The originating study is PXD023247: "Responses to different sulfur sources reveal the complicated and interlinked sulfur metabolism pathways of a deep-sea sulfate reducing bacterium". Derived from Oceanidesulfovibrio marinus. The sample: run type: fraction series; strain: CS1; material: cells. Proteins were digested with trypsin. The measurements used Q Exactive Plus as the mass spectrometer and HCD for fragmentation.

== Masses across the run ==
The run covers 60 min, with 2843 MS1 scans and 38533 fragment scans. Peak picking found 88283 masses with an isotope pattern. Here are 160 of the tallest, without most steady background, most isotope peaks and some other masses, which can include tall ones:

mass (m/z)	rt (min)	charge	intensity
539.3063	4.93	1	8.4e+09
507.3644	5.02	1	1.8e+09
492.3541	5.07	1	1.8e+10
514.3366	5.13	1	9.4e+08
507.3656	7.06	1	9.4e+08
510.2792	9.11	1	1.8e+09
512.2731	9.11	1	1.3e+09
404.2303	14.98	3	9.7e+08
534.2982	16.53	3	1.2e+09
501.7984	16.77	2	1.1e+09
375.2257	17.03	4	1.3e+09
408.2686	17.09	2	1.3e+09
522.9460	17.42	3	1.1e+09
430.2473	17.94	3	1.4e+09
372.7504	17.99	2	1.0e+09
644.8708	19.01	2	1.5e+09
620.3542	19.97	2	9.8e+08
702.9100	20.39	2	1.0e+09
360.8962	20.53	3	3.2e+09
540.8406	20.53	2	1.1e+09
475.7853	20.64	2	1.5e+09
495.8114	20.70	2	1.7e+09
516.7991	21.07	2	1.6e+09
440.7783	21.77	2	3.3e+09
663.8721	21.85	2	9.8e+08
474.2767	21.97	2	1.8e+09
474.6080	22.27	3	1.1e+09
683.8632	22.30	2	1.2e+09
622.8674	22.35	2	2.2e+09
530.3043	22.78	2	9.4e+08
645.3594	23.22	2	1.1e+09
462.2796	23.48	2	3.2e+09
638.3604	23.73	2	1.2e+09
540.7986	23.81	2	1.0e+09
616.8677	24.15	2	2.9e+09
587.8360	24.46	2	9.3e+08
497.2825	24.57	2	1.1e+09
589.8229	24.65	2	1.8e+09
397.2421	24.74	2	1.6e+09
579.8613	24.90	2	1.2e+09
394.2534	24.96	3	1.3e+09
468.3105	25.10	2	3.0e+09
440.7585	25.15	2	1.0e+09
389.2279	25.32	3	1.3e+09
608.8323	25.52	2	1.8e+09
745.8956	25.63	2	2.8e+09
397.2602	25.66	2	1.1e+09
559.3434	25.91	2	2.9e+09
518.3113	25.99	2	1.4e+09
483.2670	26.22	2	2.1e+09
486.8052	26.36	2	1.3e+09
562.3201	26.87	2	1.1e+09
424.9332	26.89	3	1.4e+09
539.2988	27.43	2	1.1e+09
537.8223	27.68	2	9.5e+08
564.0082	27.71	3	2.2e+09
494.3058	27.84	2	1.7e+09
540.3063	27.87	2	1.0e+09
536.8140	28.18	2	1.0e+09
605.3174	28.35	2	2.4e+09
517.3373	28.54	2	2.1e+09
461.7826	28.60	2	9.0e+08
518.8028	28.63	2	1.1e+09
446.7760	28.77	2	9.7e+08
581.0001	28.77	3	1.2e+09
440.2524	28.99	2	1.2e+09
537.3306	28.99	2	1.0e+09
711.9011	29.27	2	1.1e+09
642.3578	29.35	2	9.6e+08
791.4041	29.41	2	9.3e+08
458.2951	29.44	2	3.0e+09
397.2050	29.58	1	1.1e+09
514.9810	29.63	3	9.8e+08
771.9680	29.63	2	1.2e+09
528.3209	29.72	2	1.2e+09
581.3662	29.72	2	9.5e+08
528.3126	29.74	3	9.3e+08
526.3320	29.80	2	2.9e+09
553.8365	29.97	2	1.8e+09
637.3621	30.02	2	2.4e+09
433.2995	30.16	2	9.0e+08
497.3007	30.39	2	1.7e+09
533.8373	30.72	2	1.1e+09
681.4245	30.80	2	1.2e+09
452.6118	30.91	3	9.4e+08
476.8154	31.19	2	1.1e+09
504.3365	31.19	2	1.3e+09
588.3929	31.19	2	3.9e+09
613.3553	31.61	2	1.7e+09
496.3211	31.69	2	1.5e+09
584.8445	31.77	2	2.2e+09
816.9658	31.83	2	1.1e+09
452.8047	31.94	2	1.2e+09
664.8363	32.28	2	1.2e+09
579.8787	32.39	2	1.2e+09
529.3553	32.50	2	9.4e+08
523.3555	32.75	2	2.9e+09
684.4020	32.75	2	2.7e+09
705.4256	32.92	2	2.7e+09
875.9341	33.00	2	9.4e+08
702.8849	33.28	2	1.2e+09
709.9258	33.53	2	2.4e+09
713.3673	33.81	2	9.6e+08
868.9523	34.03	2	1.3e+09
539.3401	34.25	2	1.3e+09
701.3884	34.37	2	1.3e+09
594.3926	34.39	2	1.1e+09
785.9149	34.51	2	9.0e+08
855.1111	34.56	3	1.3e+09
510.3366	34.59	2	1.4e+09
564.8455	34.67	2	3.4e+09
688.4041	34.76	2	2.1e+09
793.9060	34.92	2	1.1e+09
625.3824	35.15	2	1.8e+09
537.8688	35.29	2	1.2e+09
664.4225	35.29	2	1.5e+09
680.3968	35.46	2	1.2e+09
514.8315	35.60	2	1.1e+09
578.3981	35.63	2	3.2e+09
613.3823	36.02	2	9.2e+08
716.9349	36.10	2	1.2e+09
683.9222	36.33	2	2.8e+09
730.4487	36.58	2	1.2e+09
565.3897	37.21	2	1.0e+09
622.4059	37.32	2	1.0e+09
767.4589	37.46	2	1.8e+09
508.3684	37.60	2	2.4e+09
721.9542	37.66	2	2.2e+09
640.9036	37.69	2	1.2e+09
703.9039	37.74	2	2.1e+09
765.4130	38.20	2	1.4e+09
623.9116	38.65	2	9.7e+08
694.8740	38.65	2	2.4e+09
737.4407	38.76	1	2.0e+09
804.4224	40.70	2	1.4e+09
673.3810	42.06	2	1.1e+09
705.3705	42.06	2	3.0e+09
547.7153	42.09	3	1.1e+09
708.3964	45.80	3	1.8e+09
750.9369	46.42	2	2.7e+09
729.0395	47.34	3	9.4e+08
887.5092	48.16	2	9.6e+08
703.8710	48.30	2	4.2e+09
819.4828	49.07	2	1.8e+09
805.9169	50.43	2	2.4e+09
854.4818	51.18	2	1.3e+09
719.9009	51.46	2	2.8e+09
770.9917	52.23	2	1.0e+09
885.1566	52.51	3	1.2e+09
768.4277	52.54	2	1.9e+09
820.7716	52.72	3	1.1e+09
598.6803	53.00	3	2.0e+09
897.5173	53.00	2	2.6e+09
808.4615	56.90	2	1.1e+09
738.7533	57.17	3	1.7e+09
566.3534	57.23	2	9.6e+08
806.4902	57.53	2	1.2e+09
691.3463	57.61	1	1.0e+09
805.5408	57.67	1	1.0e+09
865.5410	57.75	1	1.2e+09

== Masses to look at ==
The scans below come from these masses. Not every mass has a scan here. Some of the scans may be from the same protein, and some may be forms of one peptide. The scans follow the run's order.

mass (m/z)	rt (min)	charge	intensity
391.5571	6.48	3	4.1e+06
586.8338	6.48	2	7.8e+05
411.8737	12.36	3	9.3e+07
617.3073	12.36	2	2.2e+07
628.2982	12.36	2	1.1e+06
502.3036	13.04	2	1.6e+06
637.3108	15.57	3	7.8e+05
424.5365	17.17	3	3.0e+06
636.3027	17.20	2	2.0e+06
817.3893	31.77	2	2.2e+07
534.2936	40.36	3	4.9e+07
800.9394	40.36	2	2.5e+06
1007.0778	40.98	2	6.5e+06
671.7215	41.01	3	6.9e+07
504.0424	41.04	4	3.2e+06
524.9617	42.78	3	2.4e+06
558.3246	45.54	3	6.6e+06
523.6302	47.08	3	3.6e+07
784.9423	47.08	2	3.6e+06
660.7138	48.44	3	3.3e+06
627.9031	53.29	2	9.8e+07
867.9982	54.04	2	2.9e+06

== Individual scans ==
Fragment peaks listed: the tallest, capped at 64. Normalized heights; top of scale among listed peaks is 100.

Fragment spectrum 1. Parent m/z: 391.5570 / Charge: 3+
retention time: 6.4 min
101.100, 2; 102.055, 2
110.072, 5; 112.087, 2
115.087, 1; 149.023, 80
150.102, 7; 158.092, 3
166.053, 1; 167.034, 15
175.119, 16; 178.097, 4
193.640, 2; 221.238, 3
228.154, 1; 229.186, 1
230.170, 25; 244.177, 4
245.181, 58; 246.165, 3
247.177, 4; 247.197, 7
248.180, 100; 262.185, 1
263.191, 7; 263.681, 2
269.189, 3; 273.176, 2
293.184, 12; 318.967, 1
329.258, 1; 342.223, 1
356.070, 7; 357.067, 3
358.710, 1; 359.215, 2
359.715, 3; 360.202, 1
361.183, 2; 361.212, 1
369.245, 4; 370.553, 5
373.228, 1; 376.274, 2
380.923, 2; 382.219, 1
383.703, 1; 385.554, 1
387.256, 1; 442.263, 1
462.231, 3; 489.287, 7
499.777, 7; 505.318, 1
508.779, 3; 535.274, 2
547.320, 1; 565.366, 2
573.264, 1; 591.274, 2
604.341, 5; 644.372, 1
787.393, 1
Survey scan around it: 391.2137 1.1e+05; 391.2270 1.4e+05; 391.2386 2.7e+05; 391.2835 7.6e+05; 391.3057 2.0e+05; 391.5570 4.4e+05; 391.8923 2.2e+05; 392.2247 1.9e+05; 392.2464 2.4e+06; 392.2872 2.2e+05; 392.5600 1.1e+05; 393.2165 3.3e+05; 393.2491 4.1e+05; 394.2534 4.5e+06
Top candidate: [TMT6plex]-RPVETADR (0.90)
Peak annotations:
m/z 102.055: Imm-E
m/z 112.087: Imm-R-NH3
m/z 158.092: y(1)-NH3+
m/z 175.119: y(1)+
m/z 193.640: b(1)++
m/z 230.170: intact tag
m/z 361.183: y(3)+
m/z 385.554: p-H2O+++
m/z 442.263: b(6)++
m/z 462.231: y(4)+
m/z 499.777: b(7)++
m/z 565.366: b(3)-NH3+
m/z 573.264: y(5)-H2O+
m/z 591.274: y(5)+
m/z 787.393: y(7)+

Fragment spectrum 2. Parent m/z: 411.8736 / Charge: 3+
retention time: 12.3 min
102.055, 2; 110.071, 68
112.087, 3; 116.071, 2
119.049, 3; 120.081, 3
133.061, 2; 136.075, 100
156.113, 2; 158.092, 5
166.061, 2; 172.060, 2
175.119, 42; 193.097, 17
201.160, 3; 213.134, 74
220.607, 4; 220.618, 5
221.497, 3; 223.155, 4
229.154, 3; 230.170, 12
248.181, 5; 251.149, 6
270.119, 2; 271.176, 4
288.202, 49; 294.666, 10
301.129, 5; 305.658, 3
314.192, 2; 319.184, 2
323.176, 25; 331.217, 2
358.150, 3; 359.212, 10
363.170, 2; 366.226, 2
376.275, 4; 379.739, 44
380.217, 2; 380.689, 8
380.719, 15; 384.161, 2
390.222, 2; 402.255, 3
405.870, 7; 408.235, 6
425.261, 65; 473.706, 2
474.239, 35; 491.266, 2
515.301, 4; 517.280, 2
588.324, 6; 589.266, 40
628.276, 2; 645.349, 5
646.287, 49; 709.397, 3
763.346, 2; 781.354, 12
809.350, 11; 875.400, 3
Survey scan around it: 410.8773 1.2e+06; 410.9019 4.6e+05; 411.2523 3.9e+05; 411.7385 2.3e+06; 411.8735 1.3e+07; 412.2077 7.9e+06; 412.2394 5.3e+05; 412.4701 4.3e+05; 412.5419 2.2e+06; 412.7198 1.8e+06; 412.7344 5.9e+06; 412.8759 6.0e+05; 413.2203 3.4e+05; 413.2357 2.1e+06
Top candidate: [TMT6plex]-EDDGYHLR (0.99)
Peak annotations:
m/z 102.055: Imm-E
m/z 110.071: Imm-H
m/z 112.087: Imm-R-NH3
m/z 136.075: Imm-Y
m/z 158.092: y(1)-NH3+
m/z 175.119: y(1)+
m/z 213.134: y(3)++
m/z 223.155: int. HL-CO
m/z 230.170: intact tag
m/z 251.149: int. HL
m/z 271.176: y(2)-NH3+
m/z 288.202: y(2)+
m/z 294.666: y(4)++
m/z 301.129: int. YH
m/z 323.176: y(5)++
m/z 331.217: a(1)+
m/z 358.150: int. GYH
m/z 359.212: b(1)+
m/z 380.689: y(6)++
m/z 405.870: p-H2O+++
m/z 408.235: y(3)-NH3+
m/z 425.261: y(3)+
m/z 473.706: b(6)++
m/z 474.239: b(2)+
m/z 588.324: y(4)+
m/z 589.266: b(3)+
m/z 628.276: b(4)-H2O+
m/z 645.349: y(5)+
m/z 646.287: b(4)+
m/z 781.354: a(5)+
m/z 809.350: b(5)+
m/z 875.400: y(7)+

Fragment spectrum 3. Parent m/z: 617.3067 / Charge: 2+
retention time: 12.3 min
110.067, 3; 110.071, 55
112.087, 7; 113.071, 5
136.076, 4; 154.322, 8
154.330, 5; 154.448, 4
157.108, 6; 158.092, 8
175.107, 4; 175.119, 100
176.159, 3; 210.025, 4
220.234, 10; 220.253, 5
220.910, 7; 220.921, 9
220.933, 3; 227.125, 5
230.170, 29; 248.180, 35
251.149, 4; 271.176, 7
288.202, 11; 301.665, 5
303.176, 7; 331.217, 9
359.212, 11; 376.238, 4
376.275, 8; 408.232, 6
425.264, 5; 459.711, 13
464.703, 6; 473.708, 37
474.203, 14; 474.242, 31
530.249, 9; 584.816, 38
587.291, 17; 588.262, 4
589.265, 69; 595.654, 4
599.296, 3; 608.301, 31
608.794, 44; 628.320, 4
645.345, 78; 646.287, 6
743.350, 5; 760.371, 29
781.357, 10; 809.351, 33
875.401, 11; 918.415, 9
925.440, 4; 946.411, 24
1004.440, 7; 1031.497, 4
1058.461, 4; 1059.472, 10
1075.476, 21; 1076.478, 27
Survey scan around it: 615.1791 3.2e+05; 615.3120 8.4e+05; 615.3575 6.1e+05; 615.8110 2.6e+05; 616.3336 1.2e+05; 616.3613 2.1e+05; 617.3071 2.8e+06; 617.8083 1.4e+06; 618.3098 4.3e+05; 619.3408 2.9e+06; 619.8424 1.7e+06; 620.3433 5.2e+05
Same neutral mass as scan 2, in a different charge state and at about the same time. The peaks in common include scan 2's b(4)+, b(5)+, b(6)++, y(1)+, y(2)+, y(3)+, y(5)+ and y(7)+.
Top candidate: [TMT6plex]-EDDGYHLR (0.99)
Peak annotations:
m/z 110.071: Imm-H
m/z 112.087: Imm-R-NH3
m/z 136.076: Imm-Y
m/z 157.108: y(1)-H2O+
m/z 158.092: y(1)-NH3+
m/z 175.119: y(1)+
m/z 230.170: intact tag
m/z 251.149: int. HL
m/z 271.176: y(2)-NH3+
m/z 288.202: y(2)+
m/z 331.217: a(1)+
m/z 359.212: b(1)+
m/z 408.232: y(3)-NH3+
m/z 425.264: y(3)+
m/z 464.703: b(6)-H2O++
m/z 473.708: b(6)++
m/z 474.242: b(2)+
m/z 530.249: b(7)++
m/z 589.265: b(3)+
m/z 608.301: p-H2O++
m/z 608.794: p-NH3++
m/z 628.320: y(5)-NH3+
m/z 645.345: y(5)+
m/z 646.287: b(4)+
m/z 743.350: y(6)-NH3+
m/z 760.371: y(6)+
m/z 781.357: a(5)+
m/z 809.351: b(5)+
m/z 875.401: y(7)+
m/z 918.415: a(6)+
m/z 946.411: b(6)+

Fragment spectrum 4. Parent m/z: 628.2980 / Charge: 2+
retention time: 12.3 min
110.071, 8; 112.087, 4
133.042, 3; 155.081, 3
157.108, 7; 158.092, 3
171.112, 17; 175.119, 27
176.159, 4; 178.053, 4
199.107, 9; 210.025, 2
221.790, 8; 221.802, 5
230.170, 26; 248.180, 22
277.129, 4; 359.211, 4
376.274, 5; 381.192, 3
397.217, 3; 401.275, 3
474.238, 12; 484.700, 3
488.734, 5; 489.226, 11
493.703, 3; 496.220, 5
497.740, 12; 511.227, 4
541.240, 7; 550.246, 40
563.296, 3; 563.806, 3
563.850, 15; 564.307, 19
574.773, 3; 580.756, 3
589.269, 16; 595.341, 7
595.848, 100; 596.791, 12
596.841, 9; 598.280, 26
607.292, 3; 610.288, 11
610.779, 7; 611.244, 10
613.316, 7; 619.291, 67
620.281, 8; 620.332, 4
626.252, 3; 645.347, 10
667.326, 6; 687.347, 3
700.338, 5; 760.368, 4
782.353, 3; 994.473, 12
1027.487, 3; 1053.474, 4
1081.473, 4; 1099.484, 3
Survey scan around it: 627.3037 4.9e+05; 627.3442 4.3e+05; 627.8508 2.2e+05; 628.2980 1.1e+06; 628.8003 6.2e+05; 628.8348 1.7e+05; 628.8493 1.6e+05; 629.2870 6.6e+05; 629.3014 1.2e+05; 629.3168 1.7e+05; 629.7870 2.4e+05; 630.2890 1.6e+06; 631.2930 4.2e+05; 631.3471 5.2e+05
Relative to scan 2, this peptide measures about 21.98 Da heavier. The peaks in common include scan 2's b(1)+, b(2)+, y(1)+ and y(5)+. Shifted by that mass, divided by the ion's charge: that scan's b(3)+ to 611.244, b(6)++ to 484.700.
Top candidate: [TMT6plex]-EDDGYHLR plus a sodium ion in place of a proton (+21.982 Da), site not determined (0.90)
Peak annotations:
m/z 110.071: Imm-H
m/z 112.087: Imm-R-NH3
m/z 157.108: y(1)-H2O+
m/z 158.092: y(1)-NH3+
m/z 175.119: y(1)+
m/z 230.170: intact tag
m/z 359.211: b(1)+
m/z 474.238: b(2)+
m/z 484.700: b(6)++
m/z 541.240: b(7)++
m/z 611.244: b(3)+
m/z 619.291: p-H2O++
m/z 645.347: y(5)+
m/z 782.353: y(6)+
m/z 1053.474: a(7)+
m/z 1081.473: b(7)+

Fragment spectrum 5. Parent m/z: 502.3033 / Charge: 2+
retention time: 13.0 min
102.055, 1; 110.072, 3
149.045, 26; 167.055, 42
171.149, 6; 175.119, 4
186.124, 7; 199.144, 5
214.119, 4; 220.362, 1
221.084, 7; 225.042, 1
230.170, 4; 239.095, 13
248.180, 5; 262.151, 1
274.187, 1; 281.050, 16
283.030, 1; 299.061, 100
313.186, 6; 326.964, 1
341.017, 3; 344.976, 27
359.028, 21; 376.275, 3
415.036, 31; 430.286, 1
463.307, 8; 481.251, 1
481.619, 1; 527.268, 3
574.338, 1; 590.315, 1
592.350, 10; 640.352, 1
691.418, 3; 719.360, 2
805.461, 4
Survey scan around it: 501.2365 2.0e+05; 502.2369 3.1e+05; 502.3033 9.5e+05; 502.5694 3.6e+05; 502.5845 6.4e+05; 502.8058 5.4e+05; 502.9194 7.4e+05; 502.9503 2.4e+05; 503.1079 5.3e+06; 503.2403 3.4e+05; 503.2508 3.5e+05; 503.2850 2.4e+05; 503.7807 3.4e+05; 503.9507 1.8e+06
Top candidate: VVNVESK[TMT6plex] (0.80)
Peak annotations:
m/z 102.055: Imm-E
m/z 171.149: a(2)+
m/z 199.144: b(2)+
m/z 230.170: intact tag
m/z 313.186: b(3)+
m/z 376.275: y(1)+
m/z 463.307: y(2)+
m/z 574.338: y(3)-H2O+
m/z 592.350: y(3)+
m/z 691.418: y(4)+
m/z 805.461: y(5)+

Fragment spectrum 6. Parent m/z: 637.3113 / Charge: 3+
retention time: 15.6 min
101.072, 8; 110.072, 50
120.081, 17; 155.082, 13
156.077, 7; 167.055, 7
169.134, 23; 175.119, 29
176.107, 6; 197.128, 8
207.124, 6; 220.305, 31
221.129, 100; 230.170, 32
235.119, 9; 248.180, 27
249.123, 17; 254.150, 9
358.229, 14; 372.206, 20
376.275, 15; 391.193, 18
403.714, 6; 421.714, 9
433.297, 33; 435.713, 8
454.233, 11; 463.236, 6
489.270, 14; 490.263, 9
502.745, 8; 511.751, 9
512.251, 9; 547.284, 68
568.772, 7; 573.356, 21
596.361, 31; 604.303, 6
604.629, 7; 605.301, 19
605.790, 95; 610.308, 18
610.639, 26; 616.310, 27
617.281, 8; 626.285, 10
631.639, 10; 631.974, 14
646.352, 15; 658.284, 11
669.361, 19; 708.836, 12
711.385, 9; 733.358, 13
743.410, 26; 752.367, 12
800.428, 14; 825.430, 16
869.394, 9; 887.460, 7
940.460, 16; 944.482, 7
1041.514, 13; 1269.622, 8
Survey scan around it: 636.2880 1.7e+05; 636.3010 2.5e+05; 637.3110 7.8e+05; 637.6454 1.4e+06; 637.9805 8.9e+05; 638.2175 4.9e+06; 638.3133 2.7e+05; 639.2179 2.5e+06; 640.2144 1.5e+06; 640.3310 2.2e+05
Top candidate: TFGTPHGGGGPGSGPVGVSER (0.99)
Peak annotations:
m/z 110.072: Imm-H
m/z 120.081: Imm-F
m/z 175.119: y(1)+
m/z 221.129: a(2)+
m/z 249.123: b(2)+
m/z 254.150: int. GPV
m/z 372.206: y(7)++
m/z 391.193: y(3)+
m/z 490.263: y(4)+
m/z 547.284: y(5)+
m/z 631.639: p-NH3+++
m/z 631.974: p-NH3+++ M+1
m/z 646.352: y(6)+
m/z 743.410: y(7)+
m/z 752.367: y(17)++
m/z 800.428: y(8)+
m/z 869.394: b(10)+
m/z 887.460: y(9)+
m/z 944.482: y(10)+
m/z 1269.622: y(15)+

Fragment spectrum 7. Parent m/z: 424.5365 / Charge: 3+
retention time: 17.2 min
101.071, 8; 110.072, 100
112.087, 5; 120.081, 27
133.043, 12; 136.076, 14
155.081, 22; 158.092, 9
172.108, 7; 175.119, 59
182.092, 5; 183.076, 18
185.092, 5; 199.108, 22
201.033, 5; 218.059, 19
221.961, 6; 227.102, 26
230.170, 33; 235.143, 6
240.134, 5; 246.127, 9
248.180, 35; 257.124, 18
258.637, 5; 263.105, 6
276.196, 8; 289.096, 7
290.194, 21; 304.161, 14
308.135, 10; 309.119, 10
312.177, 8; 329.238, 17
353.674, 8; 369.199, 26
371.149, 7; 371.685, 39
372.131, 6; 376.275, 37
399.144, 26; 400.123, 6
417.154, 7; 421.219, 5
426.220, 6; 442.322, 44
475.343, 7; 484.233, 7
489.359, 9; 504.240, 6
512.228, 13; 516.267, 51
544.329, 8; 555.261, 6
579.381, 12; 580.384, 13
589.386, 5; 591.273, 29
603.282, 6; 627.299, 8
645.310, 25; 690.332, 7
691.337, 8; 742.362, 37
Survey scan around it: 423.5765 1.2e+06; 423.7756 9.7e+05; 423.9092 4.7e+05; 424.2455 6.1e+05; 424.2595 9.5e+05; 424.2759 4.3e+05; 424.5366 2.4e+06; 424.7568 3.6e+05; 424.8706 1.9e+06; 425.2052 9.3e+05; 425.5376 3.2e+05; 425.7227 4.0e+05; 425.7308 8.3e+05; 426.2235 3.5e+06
Top candidate: QAGC[Carbamidomethyl]LPEFGHR (0.99)
Peak annotations:
m/z 101.071: a(1)+
m/z 110.072: Imm-H
m/z 112.087: Imm-R-NH3
m/z 120.081: Imm-F
m/z 133.043: Imm-C(cam)
m/z 158.092: y(1)-NH3+
m/z 172.108: a(2)+
m/z 175.119: y(1)+
m/z 182.092: b(2)-H2O+
m/z 183.076: b(2)-NH3+
m/z 199.108: int. PE-CO
m/z 218.059: int. GC[Carbamidomethyl]
m/z 227.102: int. PE
m/z 257.124: b(3)+
m/z 258.637: y(4)++
m/z 289.096: int. AGC[Carbamidomethyl]
m/z 312.177: y(2)+
m/z 369.199: y(3)+
m/z 371.685: y(6)++
m/z 399.144: b(4)-H2O+
m/z 400.123: b(4)-NH3+
m/z 417.154: b(4)+
m/z 512.228: b(5)-H2O+
m/z 516.267: y(4)+
m/z 645.310: y(5)+
m/z 742.362: y(6)+

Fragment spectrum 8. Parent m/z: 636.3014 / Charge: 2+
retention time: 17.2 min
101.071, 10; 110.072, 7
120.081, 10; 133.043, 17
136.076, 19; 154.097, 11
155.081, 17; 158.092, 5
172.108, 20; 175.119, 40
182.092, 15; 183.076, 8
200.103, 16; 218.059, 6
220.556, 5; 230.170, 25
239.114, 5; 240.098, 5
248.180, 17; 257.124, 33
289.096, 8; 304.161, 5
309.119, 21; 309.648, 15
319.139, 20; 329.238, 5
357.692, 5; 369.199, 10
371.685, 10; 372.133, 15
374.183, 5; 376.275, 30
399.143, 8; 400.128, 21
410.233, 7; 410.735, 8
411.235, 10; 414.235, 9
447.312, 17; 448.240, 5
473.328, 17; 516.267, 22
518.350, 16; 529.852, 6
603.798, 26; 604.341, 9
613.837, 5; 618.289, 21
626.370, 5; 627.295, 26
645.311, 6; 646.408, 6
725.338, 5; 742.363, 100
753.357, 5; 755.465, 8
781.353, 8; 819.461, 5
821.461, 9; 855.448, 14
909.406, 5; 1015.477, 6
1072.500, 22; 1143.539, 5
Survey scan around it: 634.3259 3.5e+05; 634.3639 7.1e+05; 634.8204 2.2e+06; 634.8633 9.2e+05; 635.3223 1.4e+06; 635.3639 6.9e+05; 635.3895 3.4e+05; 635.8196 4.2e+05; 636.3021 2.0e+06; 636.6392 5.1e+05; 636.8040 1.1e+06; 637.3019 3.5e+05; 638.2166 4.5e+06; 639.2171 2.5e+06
Same neutral mass as scan 7, in a different charge state and at about the same time. Recurring here: that scan's b(3)+, y(1)+, y(3)+, y(4)+, y(5)+, y(6)+ and y(6)++.
Top candidate: QAGC[Carbamidomethyl]LPEFGHR (0.99)
Peak annotations:
m/z 101.071: a(1)+
m/z 110.072: Imm-H
m/z 120.081: Imm-F
m/z 133.043: Imm-C(cam)
m/z 158.092: y(1)-NH3+
m/z 172.108: a(2)+
m/z 175.119: y(1)+
m/z 182.092: b(2)-H2O+
m/z 183.076: b(2)-NH3+
m/z 200.103: b(2)+
m/z 218.059: int. GC[Carbamidomethyl]
m/z 239.114: b(3)-H2O+
m/z 240.098: b(3)-NH3+
m/z 257.124: b(3)+
m/z 289.096: int. AGC[Carbamidomethyl]
m/z 369.199: y(3)+
m/z 371.685: y(6)++
m/z 399.143: b(4)-H2O+
m/z 400.128: b(4)-NH3+
m/z 516.267: y(4)+
m/z 627.295: b(6)+
m/z 645.311: y(5)+
m/z 725.338: y(6)-NH3+
m/z 742.363: y(6)+
m/z 855.448: y(7)+
m/z 1015.477: y(8)+
m/z 1072.500: y(9)+
m/z 1143.539: y(10)+

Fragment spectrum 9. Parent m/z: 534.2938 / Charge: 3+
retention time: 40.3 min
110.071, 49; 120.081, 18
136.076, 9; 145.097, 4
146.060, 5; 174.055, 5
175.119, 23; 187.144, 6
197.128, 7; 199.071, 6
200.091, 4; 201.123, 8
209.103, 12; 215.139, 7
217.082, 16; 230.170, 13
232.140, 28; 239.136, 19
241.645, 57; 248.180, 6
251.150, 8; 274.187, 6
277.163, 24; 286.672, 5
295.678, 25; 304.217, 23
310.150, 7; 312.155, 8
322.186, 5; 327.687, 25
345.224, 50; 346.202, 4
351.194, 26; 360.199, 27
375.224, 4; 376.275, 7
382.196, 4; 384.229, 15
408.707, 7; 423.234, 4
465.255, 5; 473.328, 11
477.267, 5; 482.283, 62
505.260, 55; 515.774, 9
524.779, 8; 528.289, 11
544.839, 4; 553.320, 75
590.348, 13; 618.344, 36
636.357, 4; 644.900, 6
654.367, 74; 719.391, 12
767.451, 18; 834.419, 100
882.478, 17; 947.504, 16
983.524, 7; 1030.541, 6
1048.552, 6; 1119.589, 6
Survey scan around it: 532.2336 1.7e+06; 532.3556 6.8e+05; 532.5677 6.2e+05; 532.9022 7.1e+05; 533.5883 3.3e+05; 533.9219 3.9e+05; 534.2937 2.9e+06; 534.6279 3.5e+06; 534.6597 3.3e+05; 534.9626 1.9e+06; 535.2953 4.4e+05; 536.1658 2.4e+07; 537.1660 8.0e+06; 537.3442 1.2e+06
Top candidate: [TMT6plex]-GW[Dioxidation]ITDLTAHLGR (0.90)
Peak annotations:
m/z 110.071: Imm-H
m/z 175.119: y(1)+
m/z 187.144: int. IT-CO
m/z 197.128: int. IT-H2O
m/z 199.071: int. TD-H2O
m/z 209.103: int. AH
m/z 215.139: int. IT
m/z 217.082: int. TD
m/z 230.170: intact tag
m/z 232.140: y(2)+
m/z 241.645: y(4)++
m/z 251.150: int. HL
m/z 277.163: y(5)++
m/z 310.150: int. TAH
m/z 322.186: int. AHL
m/z 327.687: y(6)++
m/z 345.224: y(3)+
m/z 375.224: y(7)-H2O++
m/z 384.229: y(7)++
m/z 423.234: int. LTAH
m/z 465.255: y(4)-NH3+
m/z 477.267: a(2)+
m/z 482.283: y(4)+
m/z 505.260: b(2)+
m/z 528.289: p-H2O+++
m/z 553.320: y(5)+
m/z 590.348: a(3)+
m/z 618.344: b(3)+
m/z 636.357: y(6)-H2O+
m/z 654.367: y(6)+
m/z 719.391: b(4)+
m/z 767.451: y(7)+
m/z 834.419: b(5)+
m/z 882.478: y(8)+
m/z 947.504: b(6)+
m/z 983.524: y(9)+
m/z 1030.541: b(7)-H2O+
m/z 1048.552: b(7)+
m/z 1119.589: b(8)+

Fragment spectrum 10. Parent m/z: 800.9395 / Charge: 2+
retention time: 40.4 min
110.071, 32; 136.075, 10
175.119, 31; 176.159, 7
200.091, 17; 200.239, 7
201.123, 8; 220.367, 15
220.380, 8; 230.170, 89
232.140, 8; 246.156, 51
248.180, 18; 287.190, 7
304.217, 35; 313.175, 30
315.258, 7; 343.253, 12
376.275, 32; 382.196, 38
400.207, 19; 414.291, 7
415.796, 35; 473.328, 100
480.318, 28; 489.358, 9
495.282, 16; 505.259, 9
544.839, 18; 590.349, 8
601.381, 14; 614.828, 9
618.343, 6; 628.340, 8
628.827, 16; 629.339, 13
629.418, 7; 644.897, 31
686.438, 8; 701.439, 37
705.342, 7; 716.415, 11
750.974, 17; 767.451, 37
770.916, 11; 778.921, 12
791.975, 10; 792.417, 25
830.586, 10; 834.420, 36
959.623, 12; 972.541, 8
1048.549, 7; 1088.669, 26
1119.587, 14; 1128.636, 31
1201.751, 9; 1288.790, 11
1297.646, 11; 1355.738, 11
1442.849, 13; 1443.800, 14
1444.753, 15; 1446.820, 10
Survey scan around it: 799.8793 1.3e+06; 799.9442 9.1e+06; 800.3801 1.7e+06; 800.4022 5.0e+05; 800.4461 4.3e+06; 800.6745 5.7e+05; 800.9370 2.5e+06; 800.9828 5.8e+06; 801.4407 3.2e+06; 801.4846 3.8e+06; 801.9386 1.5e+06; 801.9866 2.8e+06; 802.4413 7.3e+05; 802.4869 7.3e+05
Same neutral mass as scan 9, at another charge and at about the same time. The peaks in common include scan 9's b(2)+, b(3)+, b(5)+, b(7)+, b(8)+, y(1)+, y(2)+ and y(7)+.
Top candidate: [TMT6plex]-GW[Dioxidation]ITDLTAHLGR (0.90)
Peak annotations:
m/z 110.071: Imm-H
m/z 175.119: y(1)+
m/z 230.170: intact tag
m/z 232.140: y(2)+
m/z 287.190: b(1)+
m/z 505.259: b(2)+
m/z 590.349: a(3)+
m/z 618.343: b(3)+
m/z 628.827: b(9)++
m/z 767.451: y(7)+
m/z 792.417: p-NH3++
m/z 834.420: b(5)+
m/z 1048.549: b(7)+
m/z 1119.587: b(8)+
m/z 1297.646: y(11)-NH3+

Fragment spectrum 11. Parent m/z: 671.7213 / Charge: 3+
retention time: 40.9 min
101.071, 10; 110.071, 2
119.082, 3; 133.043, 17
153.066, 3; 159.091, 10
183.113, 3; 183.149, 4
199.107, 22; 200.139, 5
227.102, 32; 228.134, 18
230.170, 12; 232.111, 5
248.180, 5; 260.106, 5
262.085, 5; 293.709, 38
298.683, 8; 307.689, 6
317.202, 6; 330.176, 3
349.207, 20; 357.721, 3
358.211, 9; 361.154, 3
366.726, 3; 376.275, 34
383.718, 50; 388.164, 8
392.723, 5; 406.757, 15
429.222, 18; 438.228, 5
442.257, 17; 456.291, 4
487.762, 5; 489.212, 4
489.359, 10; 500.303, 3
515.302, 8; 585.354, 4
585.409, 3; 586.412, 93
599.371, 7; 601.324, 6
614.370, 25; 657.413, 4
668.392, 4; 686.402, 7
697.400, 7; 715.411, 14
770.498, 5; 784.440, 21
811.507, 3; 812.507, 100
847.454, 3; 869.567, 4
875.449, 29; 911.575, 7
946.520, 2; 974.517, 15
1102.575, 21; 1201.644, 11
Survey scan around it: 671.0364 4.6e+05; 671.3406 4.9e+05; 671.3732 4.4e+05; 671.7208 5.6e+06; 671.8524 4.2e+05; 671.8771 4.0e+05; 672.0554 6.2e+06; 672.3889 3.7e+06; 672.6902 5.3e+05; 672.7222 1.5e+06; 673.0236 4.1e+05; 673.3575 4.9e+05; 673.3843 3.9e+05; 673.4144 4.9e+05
Top candidate: [TMT6plex]-SPTVTC[Carbamidomethyl]VQVPEPLK[TMT6plex] (0.99)
Peak annotations:
m/z 101.071: Imm-Q
m/z 133.043: Imm-C(cam)
m/z 199.107: int. PT
m/z 200.139: int. VQ-CO
m/z 227.102: int. PE
m/z 228.134: int. VQ
m/z 230.170: intact tag
m/z 232.111: int. C[Carbamidomethyl]V-CO
m/z 260.106: int. C[Carbamidomethyl]V
m/z 262.085: int. TC[Carbamidomethyl]
m/z 293.709: y(3)++
m/z 317.202: b(1)+
m/z 361.154: int. VTC[Carbamidomethyl]
m/z 376.275: y(1)+
m/z 388.164: int. C[Carbamidomethyl]VQ
m/z 406.757: y(5)++
m/z 456.291: y(6)++
m/z 489.212: int. TC[Carbamidomethyl]VQ
m/z 489.359: y(2)+
m/z 515.302: b(3)+
m/z 586.412: y(3)+
m/z 614.370: b(4)+
m/z 812.507: y(5)+
m/z 847.454: a(6)+
m/z 875.449: b(6)+
m/z 911.575: y(6)+
m/z 946.520: a(7)+
m/z 974.517: b(7)+
m/z 1102.575: b(8)+
m/z 1201.644: b(9)+

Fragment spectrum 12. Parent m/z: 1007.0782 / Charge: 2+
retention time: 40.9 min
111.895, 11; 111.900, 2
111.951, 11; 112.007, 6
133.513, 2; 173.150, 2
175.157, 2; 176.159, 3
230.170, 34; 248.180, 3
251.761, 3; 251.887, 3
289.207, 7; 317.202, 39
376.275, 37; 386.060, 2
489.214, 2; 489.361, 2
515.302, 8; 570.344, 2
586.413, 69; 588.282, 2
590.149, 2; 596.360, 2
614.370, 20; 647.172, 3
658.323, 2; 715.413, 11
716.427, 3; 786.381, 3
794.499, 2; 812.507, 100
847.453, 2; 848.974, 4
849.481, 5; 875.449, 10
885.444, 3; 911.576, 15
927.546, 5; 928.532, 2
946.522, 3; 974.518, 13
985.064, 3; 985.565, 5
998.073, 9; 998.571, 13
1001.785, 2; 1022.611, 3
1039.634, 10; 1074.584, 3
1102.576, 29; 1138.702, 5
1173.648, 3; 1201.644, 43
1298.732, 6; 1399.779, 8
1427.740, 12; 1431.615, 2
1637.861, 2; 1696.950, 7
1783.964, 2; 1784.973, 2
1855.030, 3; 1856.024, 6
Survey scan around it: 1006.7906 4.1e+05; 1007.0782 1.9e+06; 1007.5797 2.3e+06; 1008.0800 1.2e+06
Same neutral mass as scan 11, at another charge and at about the same time. The peaks in common include that scan's b(7)+, b(8)+, b(9)+, y(1)+, y(2)+, y(3)+, y(5)+ and y(6)+.
Top candidate: [TMT6plex]-SPTVTC[Carbamidomethyl]VQVPEPLK[TMT6plex] (0.99)
Peak annotations:
m/z 230.170: intact tag
m/z 289.207: a(1)+
m/z 317.202: b(1)+
m/z 376.275: y(1)+
m/z 489.214: int. TC[Carbamidomethyl]VQ
m/z 489.361: y(2)+
m/z 515.302: b(3)+
m/z 586.413: y(3)+
m/z 596.360: b(4)-H2O+
m/z 614.370: b(4)+
m/z 658.323: int. PTVTC[Carbamidomethyl]V
m/z 715.413: b(5)+
m/z 794.499: y(5)-H2O+
m/z 812.507: y(5)+
m/z 847.453: a(6)+
m/z 848.974: y(13)++
m/z 849.481: y(13)++ M+1
m/z 875.449: b(6)+
m/z 911.576: y(6)+
m/z 946.522: a(7)+
m/z 974.518: b(7)+
m/z 998.073: p-H2O++
m/z 998.571: p-NH3++
m/z 1022.611: y(7)-NH3+
m/z 1039.634: y(7)+
m/z 1074.584: a(8)+
m/z 1102.576: b(8)+
m/z 1138.702: y(8)+
m/z 1173.648: a(9)+
m/z 1201.644: b(9)+
m/z 1298.732: y(9)+
m/z 1399.779: y(10)+
m/z 1427.740: b(11)+
m/z 1696.950: y(13)+

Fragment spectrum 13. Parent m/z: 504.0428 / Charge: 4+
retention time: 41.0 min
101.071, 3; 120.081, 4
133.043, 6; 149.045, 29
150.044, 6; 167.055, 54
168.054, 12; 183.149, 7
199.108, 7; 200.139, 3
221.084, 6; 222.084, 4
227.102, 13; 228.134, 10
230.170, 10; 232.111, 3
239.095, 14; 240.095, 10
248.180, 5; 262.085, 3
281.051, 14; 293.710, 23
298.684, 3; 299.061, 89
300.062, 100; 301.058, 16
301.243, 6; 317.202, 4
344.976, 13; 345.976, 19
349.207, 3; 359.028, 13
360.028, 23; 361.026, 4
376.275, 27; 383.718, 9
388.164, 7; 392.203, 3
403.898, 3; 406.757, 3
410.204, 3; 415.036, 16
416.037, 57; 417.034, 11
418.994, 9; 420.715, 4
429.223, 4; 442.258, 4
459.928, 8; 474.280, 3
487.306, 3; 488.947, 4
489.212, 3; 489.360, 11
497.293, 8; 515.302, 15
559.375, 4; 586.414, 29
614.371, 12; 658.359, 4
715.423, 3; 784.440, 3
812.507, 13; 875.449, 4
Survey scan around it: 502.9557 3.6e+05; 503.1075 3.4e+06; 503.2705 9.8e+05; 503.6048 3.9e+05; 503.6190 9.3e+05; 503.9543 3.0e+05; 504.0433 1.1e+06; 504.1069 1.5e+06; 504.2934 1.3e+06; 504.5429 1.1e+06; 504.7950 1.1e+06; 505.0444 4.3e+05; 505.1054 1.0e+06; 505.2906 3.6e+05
Same neutral mass as scan 11, in a different charge state and at about the same time. Shared peaks include scan 11's b(4)+, b(6)+, y(1)+, y(2)+, y(3)+, y(3)++, y(5)+ and y(5)++.
Top candidate: [TMT6plex]-SPTVTC[Carbamidomethyl]VQVPEPLK[TMT6plex] (0.99)
Peak annotations:
m/z 101.071: Imm-Q
m/z 133.043: Imm-C(cam)
m/z 230.170: intact tag
m/z 293.710: y(3)++
m/z 317.202: b(1)+
m/z 376.275: y(1)+
m/z 406.757: y(5)++
m/z 487.306: a(3)+
m/z 489.360: y(2)+
m/z 497.293: b(3)-H2O+
m/z 515.302: b(3)+
m/z 586.414: y(3)+
m/z 614.371: b(4)+
m/z 715.423: b(5)+
m/z 812.507: y(5)+
m/z 875.449: b(6)+

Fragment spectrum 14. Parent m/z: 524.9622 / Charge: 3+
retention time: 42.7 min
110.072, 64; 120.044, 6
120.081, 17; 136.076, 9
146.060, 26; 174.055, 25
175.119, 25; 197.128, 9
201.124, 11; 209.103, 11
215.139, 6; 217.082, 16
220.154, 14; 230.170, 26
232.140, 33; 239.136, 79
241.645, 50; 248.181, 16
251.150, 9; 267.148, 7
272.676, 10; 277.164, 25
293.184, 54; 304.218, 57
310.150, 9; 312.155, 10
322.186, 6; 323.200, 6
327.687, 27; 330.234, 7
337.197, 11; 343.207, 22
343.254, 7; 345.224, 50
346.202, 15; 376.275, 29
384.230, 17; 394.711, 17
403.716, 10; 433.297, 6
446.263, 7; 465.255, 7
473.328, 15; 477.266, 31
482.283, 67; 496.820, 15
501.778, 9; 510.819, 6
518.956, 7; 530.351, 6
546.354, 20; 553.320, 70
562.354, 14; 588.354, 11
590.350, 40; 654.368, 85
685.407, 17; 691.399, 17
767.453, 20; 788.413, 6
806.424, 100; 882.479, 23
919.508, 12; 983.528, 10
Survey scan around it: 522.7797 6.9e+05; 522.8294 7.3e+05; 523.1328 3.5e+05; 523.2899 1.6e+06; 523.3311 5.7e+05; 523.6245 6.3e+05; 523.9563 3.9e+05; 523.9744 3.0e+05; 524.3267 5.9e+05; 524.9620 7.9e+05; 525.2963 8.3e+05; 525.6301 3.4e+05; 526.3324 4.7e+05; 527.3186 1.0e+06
Against scan 9, the neutral mass is about 27.99 Da lighter. The peaks in common include that scan's y(5)+, y(5)++, y(6)+, y(6)++, y(7)+, y(7)++, y(8)+ and y(9)+. Moved by the same mass: that scan's b(2)+ to 477.266, b(3)+ to 590.350, b(4)+ to 691.399, b(5)+ to 806.424, b(6)+ to 919.508.
Top candidate: [TMT6plex]-GW[Trp->Kynurenin]ITDLTAHLGR (0.90)
Peak annotations:
m/z 110.072: Imm-H
m/z 175.119: y(1)+
m/z 197.128: int. IT-H2O
m/z 209.103: int. AH
m/z 215.139: int. IT
m/z 217.082: int. TD
m/z 230.170: intact tag
m/z 232.140: y(2)+
m/z 241.645: y(4)++
m/z 251.150: int. HL
m/z 277.164: y(5)++
m/z 310.150: int. TAH
m/z 322.186: int. AHL
m/z 327.687: y(6)++
m/z 345.224: y(3)+
m/z 384.230: y(7)++
m/z 465.255: y(4)-NH3+
m/z 477.266: b(2)+
m/z 482.283: y(4)+
m/z 518.956: p-H2O+++
m/z 553.320: y(5)+
m/z 562.354: a(3)+
m/z 590.350: b(3)+
m/z 654.368: y(6)+
m/z 691.399: b(4)+
m/z 767.453: y(7)+
m/z 788.413: b(5)-H2O+
m/z 806.424: b(5)+
m/z 882.479: y(8)+
m/z 919.508: b(6)+
m/z 983.528: y(9)+

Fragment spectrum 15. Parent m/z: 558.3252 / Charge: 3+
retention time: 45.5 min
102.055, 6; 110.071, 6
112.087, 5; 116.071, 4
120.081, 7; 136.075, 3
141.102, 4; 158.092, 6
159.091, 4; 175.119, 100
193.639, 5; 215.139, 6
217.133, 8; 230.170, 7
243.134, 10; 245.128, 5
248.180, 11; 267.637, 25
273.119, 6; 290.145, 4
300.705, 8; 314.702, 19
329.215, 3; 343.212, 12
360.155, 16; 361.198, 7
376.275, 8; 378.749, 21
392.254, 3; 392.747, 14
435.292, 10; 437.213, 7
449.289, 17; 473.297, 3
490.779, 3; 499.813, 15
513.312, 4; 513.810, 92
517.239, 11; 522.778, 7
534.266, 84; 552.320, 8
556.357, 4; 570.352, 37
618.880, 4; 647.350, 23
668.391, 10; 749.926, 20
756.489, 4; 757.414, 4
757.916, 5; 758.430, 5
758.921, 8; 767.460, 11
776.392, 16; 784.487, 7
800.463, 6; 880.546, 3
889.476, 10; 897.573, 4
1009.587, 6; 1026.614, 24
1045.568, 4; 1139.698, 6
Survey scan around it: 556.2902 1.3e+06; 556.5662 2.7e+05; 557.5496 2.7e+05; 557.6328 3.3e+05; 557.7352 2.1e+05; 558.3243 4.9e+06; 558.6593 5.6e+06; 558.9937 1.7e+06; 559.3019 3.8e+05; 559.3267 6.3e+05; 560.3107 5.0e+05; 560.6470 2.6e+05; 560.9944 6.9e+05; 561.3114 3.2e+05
Top candidate: [TMT6plex]-RLEGVLEIPFDR (0.99)
Peak annotations:
m/z 102.055: Imm-E
m/z 112.087: Imm-R-NH3
m/z 120.081: Imm-F
m/z 158.092: y(1)-NH3+
m/z 175.119: y(1)+
m/z 193.639: b(1)++
m/z 215.139: int. LE-CO
m/z 217.133: int. PF-CO
m/z 230.170: intact tag
m/z 243.134: int. LE
m/z 245.128: int. PF
m/z 267.637: y(4)++
m/z 273.119: y(2)-NH3+
m/z 290.145: y(2)+
m/z 314.702: b(3)++
m/z 343.212: b(4)++
m/z 360.155: int. PFD
m/z 392.747: b(5)++
m/z 437.213: y(3)+
m/z 449.289: b(6)++
m/z 513.810: b(7)++
m/z 517.239: y(4)-NH3+
m/z 534.266: y(4)+
m/z 552.320: p-H2O+++
m/z 570.352: b(8)++
m/z 618.880: b(9)++
m/z 647.350: y(5)+
m/z 668.391: b(4)-NH3+
m/z 749.926: b(11)++
m/z 756.489: a(5)+
m/z 767.460: b(5)-NH3+
m/z 776.392: y(6)+
m/z 784.487: b(5)+
m/z 880.546: b(6)-NH3+
m/z 889.476: y(7)+
m/z 897.573: b(6)+
m/z 1009.587: b(7)-NH3+
m/z 1026.614: b(7)+
m/z 1045.568: y(9)+
m/z 1139.698: b(8)+

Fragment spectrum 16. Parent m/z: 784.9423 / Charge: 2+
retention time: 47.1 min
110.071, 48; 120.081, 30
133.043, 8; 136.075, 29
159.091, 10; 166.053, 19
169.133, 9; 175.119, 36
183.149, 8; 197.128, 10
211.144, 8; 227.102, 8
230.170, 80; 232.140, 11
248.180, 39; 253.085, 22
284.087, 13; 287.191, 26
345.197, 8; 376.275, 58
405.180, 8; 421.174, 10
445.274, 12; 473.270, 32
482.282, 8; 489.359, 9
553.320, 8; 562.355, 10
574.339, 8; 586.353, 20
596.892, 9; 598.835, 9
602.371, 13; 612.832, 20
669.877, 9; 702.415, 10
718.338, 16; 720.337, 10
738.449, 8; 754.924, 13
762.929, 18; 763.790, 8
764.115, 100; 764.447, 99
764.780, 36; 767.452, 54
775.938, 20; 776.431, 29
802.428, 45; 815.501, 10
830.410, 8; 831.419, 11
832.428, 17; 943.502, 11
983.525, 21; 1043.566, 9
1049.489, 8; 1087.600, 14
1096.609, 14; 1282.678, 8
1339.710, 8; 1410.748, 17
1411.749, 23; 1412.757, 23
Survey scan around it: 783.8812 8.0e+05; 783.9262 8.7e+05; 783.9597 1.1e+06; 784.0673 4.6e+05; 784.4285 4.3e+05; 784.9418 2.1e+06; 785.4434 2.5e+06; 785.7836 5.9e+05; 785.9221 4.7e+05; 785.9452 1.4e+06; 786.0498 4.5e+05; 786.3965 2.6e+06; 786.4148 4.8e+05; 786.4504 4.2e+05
Compared with scan 14, this peptide measures about 3.99 Da lighter. Shared peaks include scan 14's y(1)+, y(2)+, y(4)+, y(5)+, y(7)+ and y(9)+. Moved by the same mass: that scan's b(2)+ to 473.270, b(3)+ to 586.353, b(5)+ to 802.428.
Top candidate: [TMT6plex]-GWITDLTAHLGR (0.99)
Peak annotations:
m/z 110.071: Imm-H
m/z 159.091: Imm-W
m/z 175.119: y(1)+
m/z 230.170: intact tag
m/z 232.140: y(2)+
m/z 287.191: b(1)+
m/z 445.274: a(2)+
m/z 473.270: b(2)+
m/z 482.282: y(4)+
m/z 553.320: y(5)+
m/z 586.353: b(3)+
m/z 612.832: b(9)++
m/z 767.452: y(7)+
m/z 775.938: p-H2O++
m/z 776.431: p-NH3++
m/z 802.428: b(5)+
m/z 983.525: y(9)+
m/z 1087.600: b(8)+
m/z 1096.609: y(10)+
m/z 1282.678: y(11)+

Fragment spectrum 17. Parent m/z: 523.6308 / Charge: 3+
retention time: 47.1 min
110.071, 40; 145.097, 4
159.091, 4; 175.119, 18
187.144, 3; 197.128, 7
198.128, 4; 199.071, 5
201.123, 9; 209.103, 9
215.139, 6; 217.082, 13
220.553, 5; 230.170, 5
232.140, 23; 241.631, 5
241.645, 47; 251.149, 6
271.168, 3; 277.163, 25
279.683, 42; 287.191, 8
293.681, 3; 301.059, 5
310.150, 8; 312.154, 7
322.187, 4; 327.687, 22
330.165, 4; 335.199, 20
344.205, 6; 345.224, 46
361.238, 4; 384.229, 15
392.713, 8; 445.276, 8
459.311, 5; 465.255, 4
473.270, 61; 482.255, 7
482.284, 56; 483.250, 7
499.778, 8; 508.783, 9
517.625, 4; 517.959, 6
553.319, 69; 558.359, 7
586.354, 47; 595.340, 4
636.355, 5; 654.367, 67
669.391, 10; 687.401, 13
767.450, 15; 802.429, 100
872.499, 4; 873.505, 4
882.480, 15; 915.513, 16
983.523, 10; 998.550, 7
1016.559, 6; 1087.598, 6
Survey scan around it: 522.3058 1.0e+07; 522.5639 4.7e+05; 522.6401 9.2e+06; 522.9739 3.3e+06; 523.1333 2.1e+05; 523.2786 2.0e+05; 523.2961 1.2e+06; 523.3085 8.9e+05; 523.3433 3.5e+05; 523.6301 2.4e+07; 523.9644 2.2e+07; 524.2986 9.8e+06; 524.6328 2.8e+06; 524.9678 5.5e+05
Same neutral mass as scan 16, at another charge and at about the same time. Recurring here: that scan's b(5)+, b(8)+, y(1)+, y(2)+, y(4)+, y(5)+, y(7)+ and y(9)+.
Top candidate: [TMT6plex]-GWITDLTAHLGR (0.99)
Peak annotations:
m/z 110.071: Imm-H
m/z 159.091: Imm-W
m/z 175.119: y(1)+
m/z 187.144: int. IT-CO
m/z 197.128: int. IT-H2O
m/z 199.071: int. TD-H2O
m/z 209.103: int. AH
m/z 215.139: int. IT
m/z 217.082: int. TD
m/z 230.170: intact tag
m/z 232.140: y(2)+
m/z 241.645: y(4)++
m/z 251.149: int. HL
m/z 277.163: y(5)++
m/z 287.191: b(1)+
m/z 310.150: int. TAH
m/z 312.154: int. ITD-H2O
m/z 322.187: int. AHL
m/z 327.687: y(6)++
m/z 330.165: int. ITD
m/z 345.224: y(3)+
m/z 384.229: y(7)++
m/z 445.276: a(2)+
m/z 465.255: y(4)-NH3+
m/z 473.270: b(2)+
m/z 482.284: y(4)+
m/z 517.625: p-H2O+++
m/z 517.959: p-H2O+++ M+1
m/z 553.319: y(5)+
m/z 558.359: a(3)+
m/z 586.354: b(3)+
m/z 636.355: y(6)-H2O+
m/z 654.367: y(6)+
m/z 669.391: b(4)-H2O+
m/z 687.401: b(4)+
m/z 767.450: y(7)+
m/z 802.429: b(5)+
m/z 882.480: y(8)+
m/z 915.513: b(6)+
m/z 983.523: y(9)+
m/z 998.550: b(7)-H2O+
m/z 1016.559: b(7)+
m/z 1087.598: b(8)+

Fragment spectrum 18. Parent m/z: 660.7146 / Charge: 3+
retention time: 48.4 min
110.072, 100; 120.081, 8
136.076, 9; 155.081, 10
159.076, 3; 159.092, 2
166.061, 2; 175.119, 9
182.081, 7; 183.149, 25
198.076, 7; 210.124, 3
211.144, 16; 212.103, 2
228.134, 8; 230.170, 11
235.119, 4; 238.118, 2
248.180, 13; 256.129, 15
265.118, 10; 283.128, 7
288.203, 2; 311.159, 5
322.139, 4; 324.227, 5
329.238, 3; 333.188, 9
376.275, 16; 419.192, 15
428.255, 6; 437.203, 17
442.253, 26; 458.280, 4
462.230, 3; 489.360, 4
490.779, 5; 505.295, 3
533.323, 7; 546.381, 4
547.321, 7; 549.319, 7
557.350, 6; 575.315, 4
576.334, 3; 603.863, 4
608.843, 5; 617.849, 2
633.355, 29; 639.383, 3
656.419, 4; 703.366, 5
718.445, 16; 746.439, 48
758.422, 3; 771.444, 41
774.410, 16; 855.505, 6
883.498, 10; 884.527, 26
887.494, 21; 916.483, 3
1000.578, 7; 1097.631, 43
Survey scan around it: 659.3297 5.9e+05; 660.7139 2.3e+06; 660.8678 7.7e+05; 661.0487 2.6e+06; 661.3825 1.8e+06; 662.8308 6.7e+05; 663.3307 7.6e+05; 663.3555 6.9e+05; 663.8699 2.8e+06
Top candidate: [TMT6plex]-AGFAGLHPILAQLEGTR (0.99)
Peak annotations:
m/z 110.072: Imm-H
m/z 120.081: Imm-F
m/z 159.076: int. GT
m/z 175.119: y(1)+
m/z 183.149: int. PI-CO
m/z 211.144: int. PI
m/z 230.170: intact tag
m/z 235.119: int. HP
m/z 324.227: int. PIL
m/z 333.188: y(3)+
m/z 442.253: b(7)++
m/z 462.230: y(4)+
m/z 490.779: b(8)++
m/z 505.295: b(3)+
m/z 547.321: b(9)++
m/z 549.319: y(10)++
m/z 575.315: y(5)+
m/z 576.334: b(4)+
m/z 603.863: b(10)++
m/z 608.843: y(11)-H2O++
m/z 617.849: y(11)++
m/z 633.355: b(5)+
m/z 639.383: b(11)++
m/z 718.445: a(6)+
m/z 746.439: b(6)+
m/z 774.410: y(7)+
m/z 855.505: a(7)+
m/z 883.498: b(7)+
m/z 887.494: y(8)+
m/z 1000.578: y(9)+
m/z 1097.631: y(10)+

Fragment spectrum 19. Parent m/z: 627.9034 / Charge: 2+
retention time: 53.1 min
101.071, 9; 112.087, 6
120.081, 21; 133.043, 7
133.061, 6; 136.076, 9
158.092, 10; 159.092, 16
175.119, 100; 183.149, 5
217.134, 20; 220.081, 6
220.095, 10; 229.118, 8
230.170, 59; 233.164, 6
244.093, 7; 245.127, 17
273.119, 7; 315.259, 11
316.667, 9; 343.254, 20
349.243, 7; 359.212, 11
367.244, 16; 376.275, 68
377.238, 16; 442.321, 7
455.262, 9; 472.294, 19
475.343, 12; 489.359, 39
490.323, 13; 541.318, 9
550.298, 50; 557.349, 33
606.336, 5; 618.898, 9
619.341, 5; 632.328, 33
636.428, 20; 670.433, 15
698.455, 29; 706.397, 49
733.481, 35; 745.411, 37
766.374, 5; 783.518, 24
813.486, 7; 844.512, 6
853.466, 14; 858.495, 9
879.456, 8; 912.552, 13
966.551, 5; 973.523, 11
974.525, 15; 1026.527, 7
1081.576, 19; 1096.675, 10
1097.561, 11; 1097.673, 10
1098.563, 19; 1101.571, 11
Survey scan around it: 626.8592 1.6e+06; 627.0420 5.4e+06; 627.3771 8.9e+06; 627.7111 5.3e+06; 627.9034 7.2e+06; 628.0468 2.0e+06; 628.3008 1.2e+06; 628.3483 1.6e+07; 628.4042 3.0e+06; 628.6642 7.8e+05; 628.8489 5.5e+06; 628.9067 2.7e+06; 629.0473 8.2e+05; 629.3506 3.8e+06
Top candidate: [TMT6plex]-LVDLLPISR (0.99)
Peak annotations:
m/z 112.087: Imm-R-NH3
m/z 158.092: y(1)-NH3+
m/z 175.119: y(1)+
m/z 230.170: intact tag
m/z 245.127: y(2)-NH3+
m/z 315.259: a(1)+
m/z 343.254: b(1)+
m/z 442.321: b(2)+
m/z 455.262: y(4)-NH3+
m/z 557.349: b(3)+
m/z 618.898: p-H2O++
m/z 670.433: b(4)+
m/z 698.455: y(6)+
m/z 783.518: b(5)+
m/z 813.486: y(7)+
m/z 912.552: y(8)+

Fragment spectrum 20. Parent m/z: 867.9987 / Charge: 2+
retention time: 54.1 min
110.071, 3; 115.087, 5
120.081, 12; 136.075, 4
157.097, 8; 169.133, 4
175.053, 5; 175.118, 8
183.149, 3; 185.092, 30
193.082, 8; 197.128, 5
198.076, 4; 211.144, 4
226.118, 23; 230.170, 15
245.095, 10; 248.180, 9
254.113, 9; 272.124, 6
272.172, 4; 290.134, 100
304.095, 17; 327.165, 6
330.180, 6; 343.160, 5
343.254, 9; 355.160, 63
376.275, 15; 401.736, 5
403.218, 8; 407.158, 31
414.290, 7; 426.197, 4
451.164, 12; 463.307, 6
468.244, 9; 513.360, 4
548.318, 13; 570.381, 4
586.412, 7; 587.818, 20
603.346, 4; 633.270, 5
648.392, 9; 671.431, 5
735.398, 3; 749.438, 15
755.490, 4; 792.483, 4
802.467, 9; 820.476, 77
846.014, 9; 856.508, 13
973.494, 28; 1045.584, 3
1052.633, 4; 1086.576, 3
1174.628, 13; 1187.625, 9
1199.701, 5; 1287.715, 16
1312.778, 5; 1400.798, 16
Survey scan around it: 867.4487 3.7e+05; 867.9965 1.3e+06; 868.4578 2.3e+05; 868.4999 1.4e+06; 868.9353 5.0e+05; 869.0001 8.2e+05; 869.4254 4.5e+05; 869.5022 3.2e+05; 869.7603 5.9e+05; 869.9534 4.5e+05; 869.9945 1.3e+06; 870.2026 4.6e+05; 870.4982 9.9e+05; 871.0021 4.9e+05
Top candidate: none found

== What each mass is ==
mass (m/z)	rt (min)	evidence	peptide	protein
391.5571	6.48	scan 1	[TMT6plex]-RPVETADR	glycine dehydrogenase (aminomethyl-transferring) (A0ABX6NFY4)
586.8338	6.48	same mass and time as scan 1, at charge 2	[TMT6plex]-RPVETADR	glycine dehydrogenase (aminomethyl-transferring) (A0ABX6NFY4)
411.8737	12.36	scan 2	[TMT6plex]-EDDGYHLR	glycine dehydrogenase (aminomethyl-transferring) (A0ABX6NFY4)
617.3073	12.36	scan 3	[TMT6plex]-EDDGYHLR	glycine dehydrogenase (aminomethyl-transferring) (A0ABX6NFY4)
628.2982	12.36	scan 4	[TMT6plex]-EDDGYHLR with a sodium ion in place of a proton (+21.982 Da); the site is not settled	glycine dehydrogenase (aminomethyl-transferring) (A0ABX6NFY4)
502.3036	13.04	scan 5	VVNVESK[TMT6plex] (uncertain)	glycine dehydrogenase (aminomethyl-transferring) (A0ABX6NFY4), if the peptide is right
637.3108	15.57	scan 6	TFGTPHGGGGPGSGPVGVSER	glycine dehydrogenase (aminomethyl-transferring) (A0ABX6NFY4)
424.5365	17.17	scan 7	QAGC[Carbamidomethyl]LPEFGHR	Alanine--glyoxylate aminotransferase family protein (A0ABX6NMI2)
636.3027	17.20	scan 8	QAGC[Carbamidomethyl]LPEFGHR	Alanine--glyoxylate aminotransferase family protein (A0ABX6NMI2)
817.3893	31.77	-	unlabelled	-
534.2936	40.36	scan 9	[TMT6plex]-GW[Dioxidation]ITDLTAHLGR	Alanine--glyoxylate aminotransferase family protein (A0ABX6NMI2)
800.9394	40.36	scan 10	[TMT6plex]-GW[Dioxidation]ITDLTAHLGR	Alanine--glyoxylate aminotransferase family protein (A0ABX6NMI2)
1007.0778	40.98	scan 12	[TMT6plex]-SPTVTC[Carbamidomethyl]VQVPEPLK[TMT6plex]	Alanine--glyoxylate aminotransferase family protein (A0ABX6NMI2)
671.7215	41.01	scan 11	[TMT6plex]-SPTVTC[Carbamidomethyl]VQVPEPLK[TMT6plex]	Alanine--glyoxylate aminotransferase family protein (A0ABX6NMI2)
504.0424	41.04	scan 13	[TMT6plex]-SPTVTC[Carbamidomethyl]VQVPEPLK[TMT6plex]	Alanine--glyoxylate aminotransferase family protein (A0ABX6NMI2)
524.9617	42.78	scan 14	[TMT6plex]-GW[Trp->Kynurenin]ITDLTAHLGR	Alanine--glyoxylate aminotransferase family protein (A0ABX6NMI2)
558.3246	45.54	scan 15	[TMT6plex]-RLEGVLEIPFDR	glycine dehydrogenase (aminomethyl-transferring) (A0ABX6NFY4)
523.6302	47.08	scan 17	[TMT6plex]-GWITDLTAHLGR	Alanine--glyoxylate aminotransferase family protein (A0ABX6NMI2)
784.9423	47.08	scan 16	[TMT6plex]-GWITDLTAHLGR	Alanine--glyoxylate aminotransferase family protein (A0ABX6NMI2)
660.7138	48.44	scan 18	[TMT6plex]-AGFAGLHPILAQLEGTR	glycine dehydrogenase (aminomethyl-transferring) (A0ABX6NFY4)
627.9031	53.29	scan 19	[TMT6plex]-LVDLLPISR	glycine dehydrogenase (aminomethyl-transferring) (A0ABX6NFY4)
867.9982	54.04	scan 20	unlabelled	-

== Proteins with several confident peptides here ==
- Scans 1, 2, 3, 4, 6, 15, 18 and 19: 6 peptides of glycine dehydrogenase (aminomethyl-transferring) (E8L03_06065, A0ABX6NFY4). These scans cover residues 19-26, 88-104, 269-298, 302-309 and 361-372 of its 484 residues. Scan 5 may belong here too.
- Scans 7, 8, 9, 10, 11, 12, 13, 14, 16 and 17: 3 peptides of Alanine--glyoxylate aminotransferase family protein (E8L03_19255, A0ABX6NMI2). These scans cover residues 25-35, 226-237 and 302-315 of its 383 residues.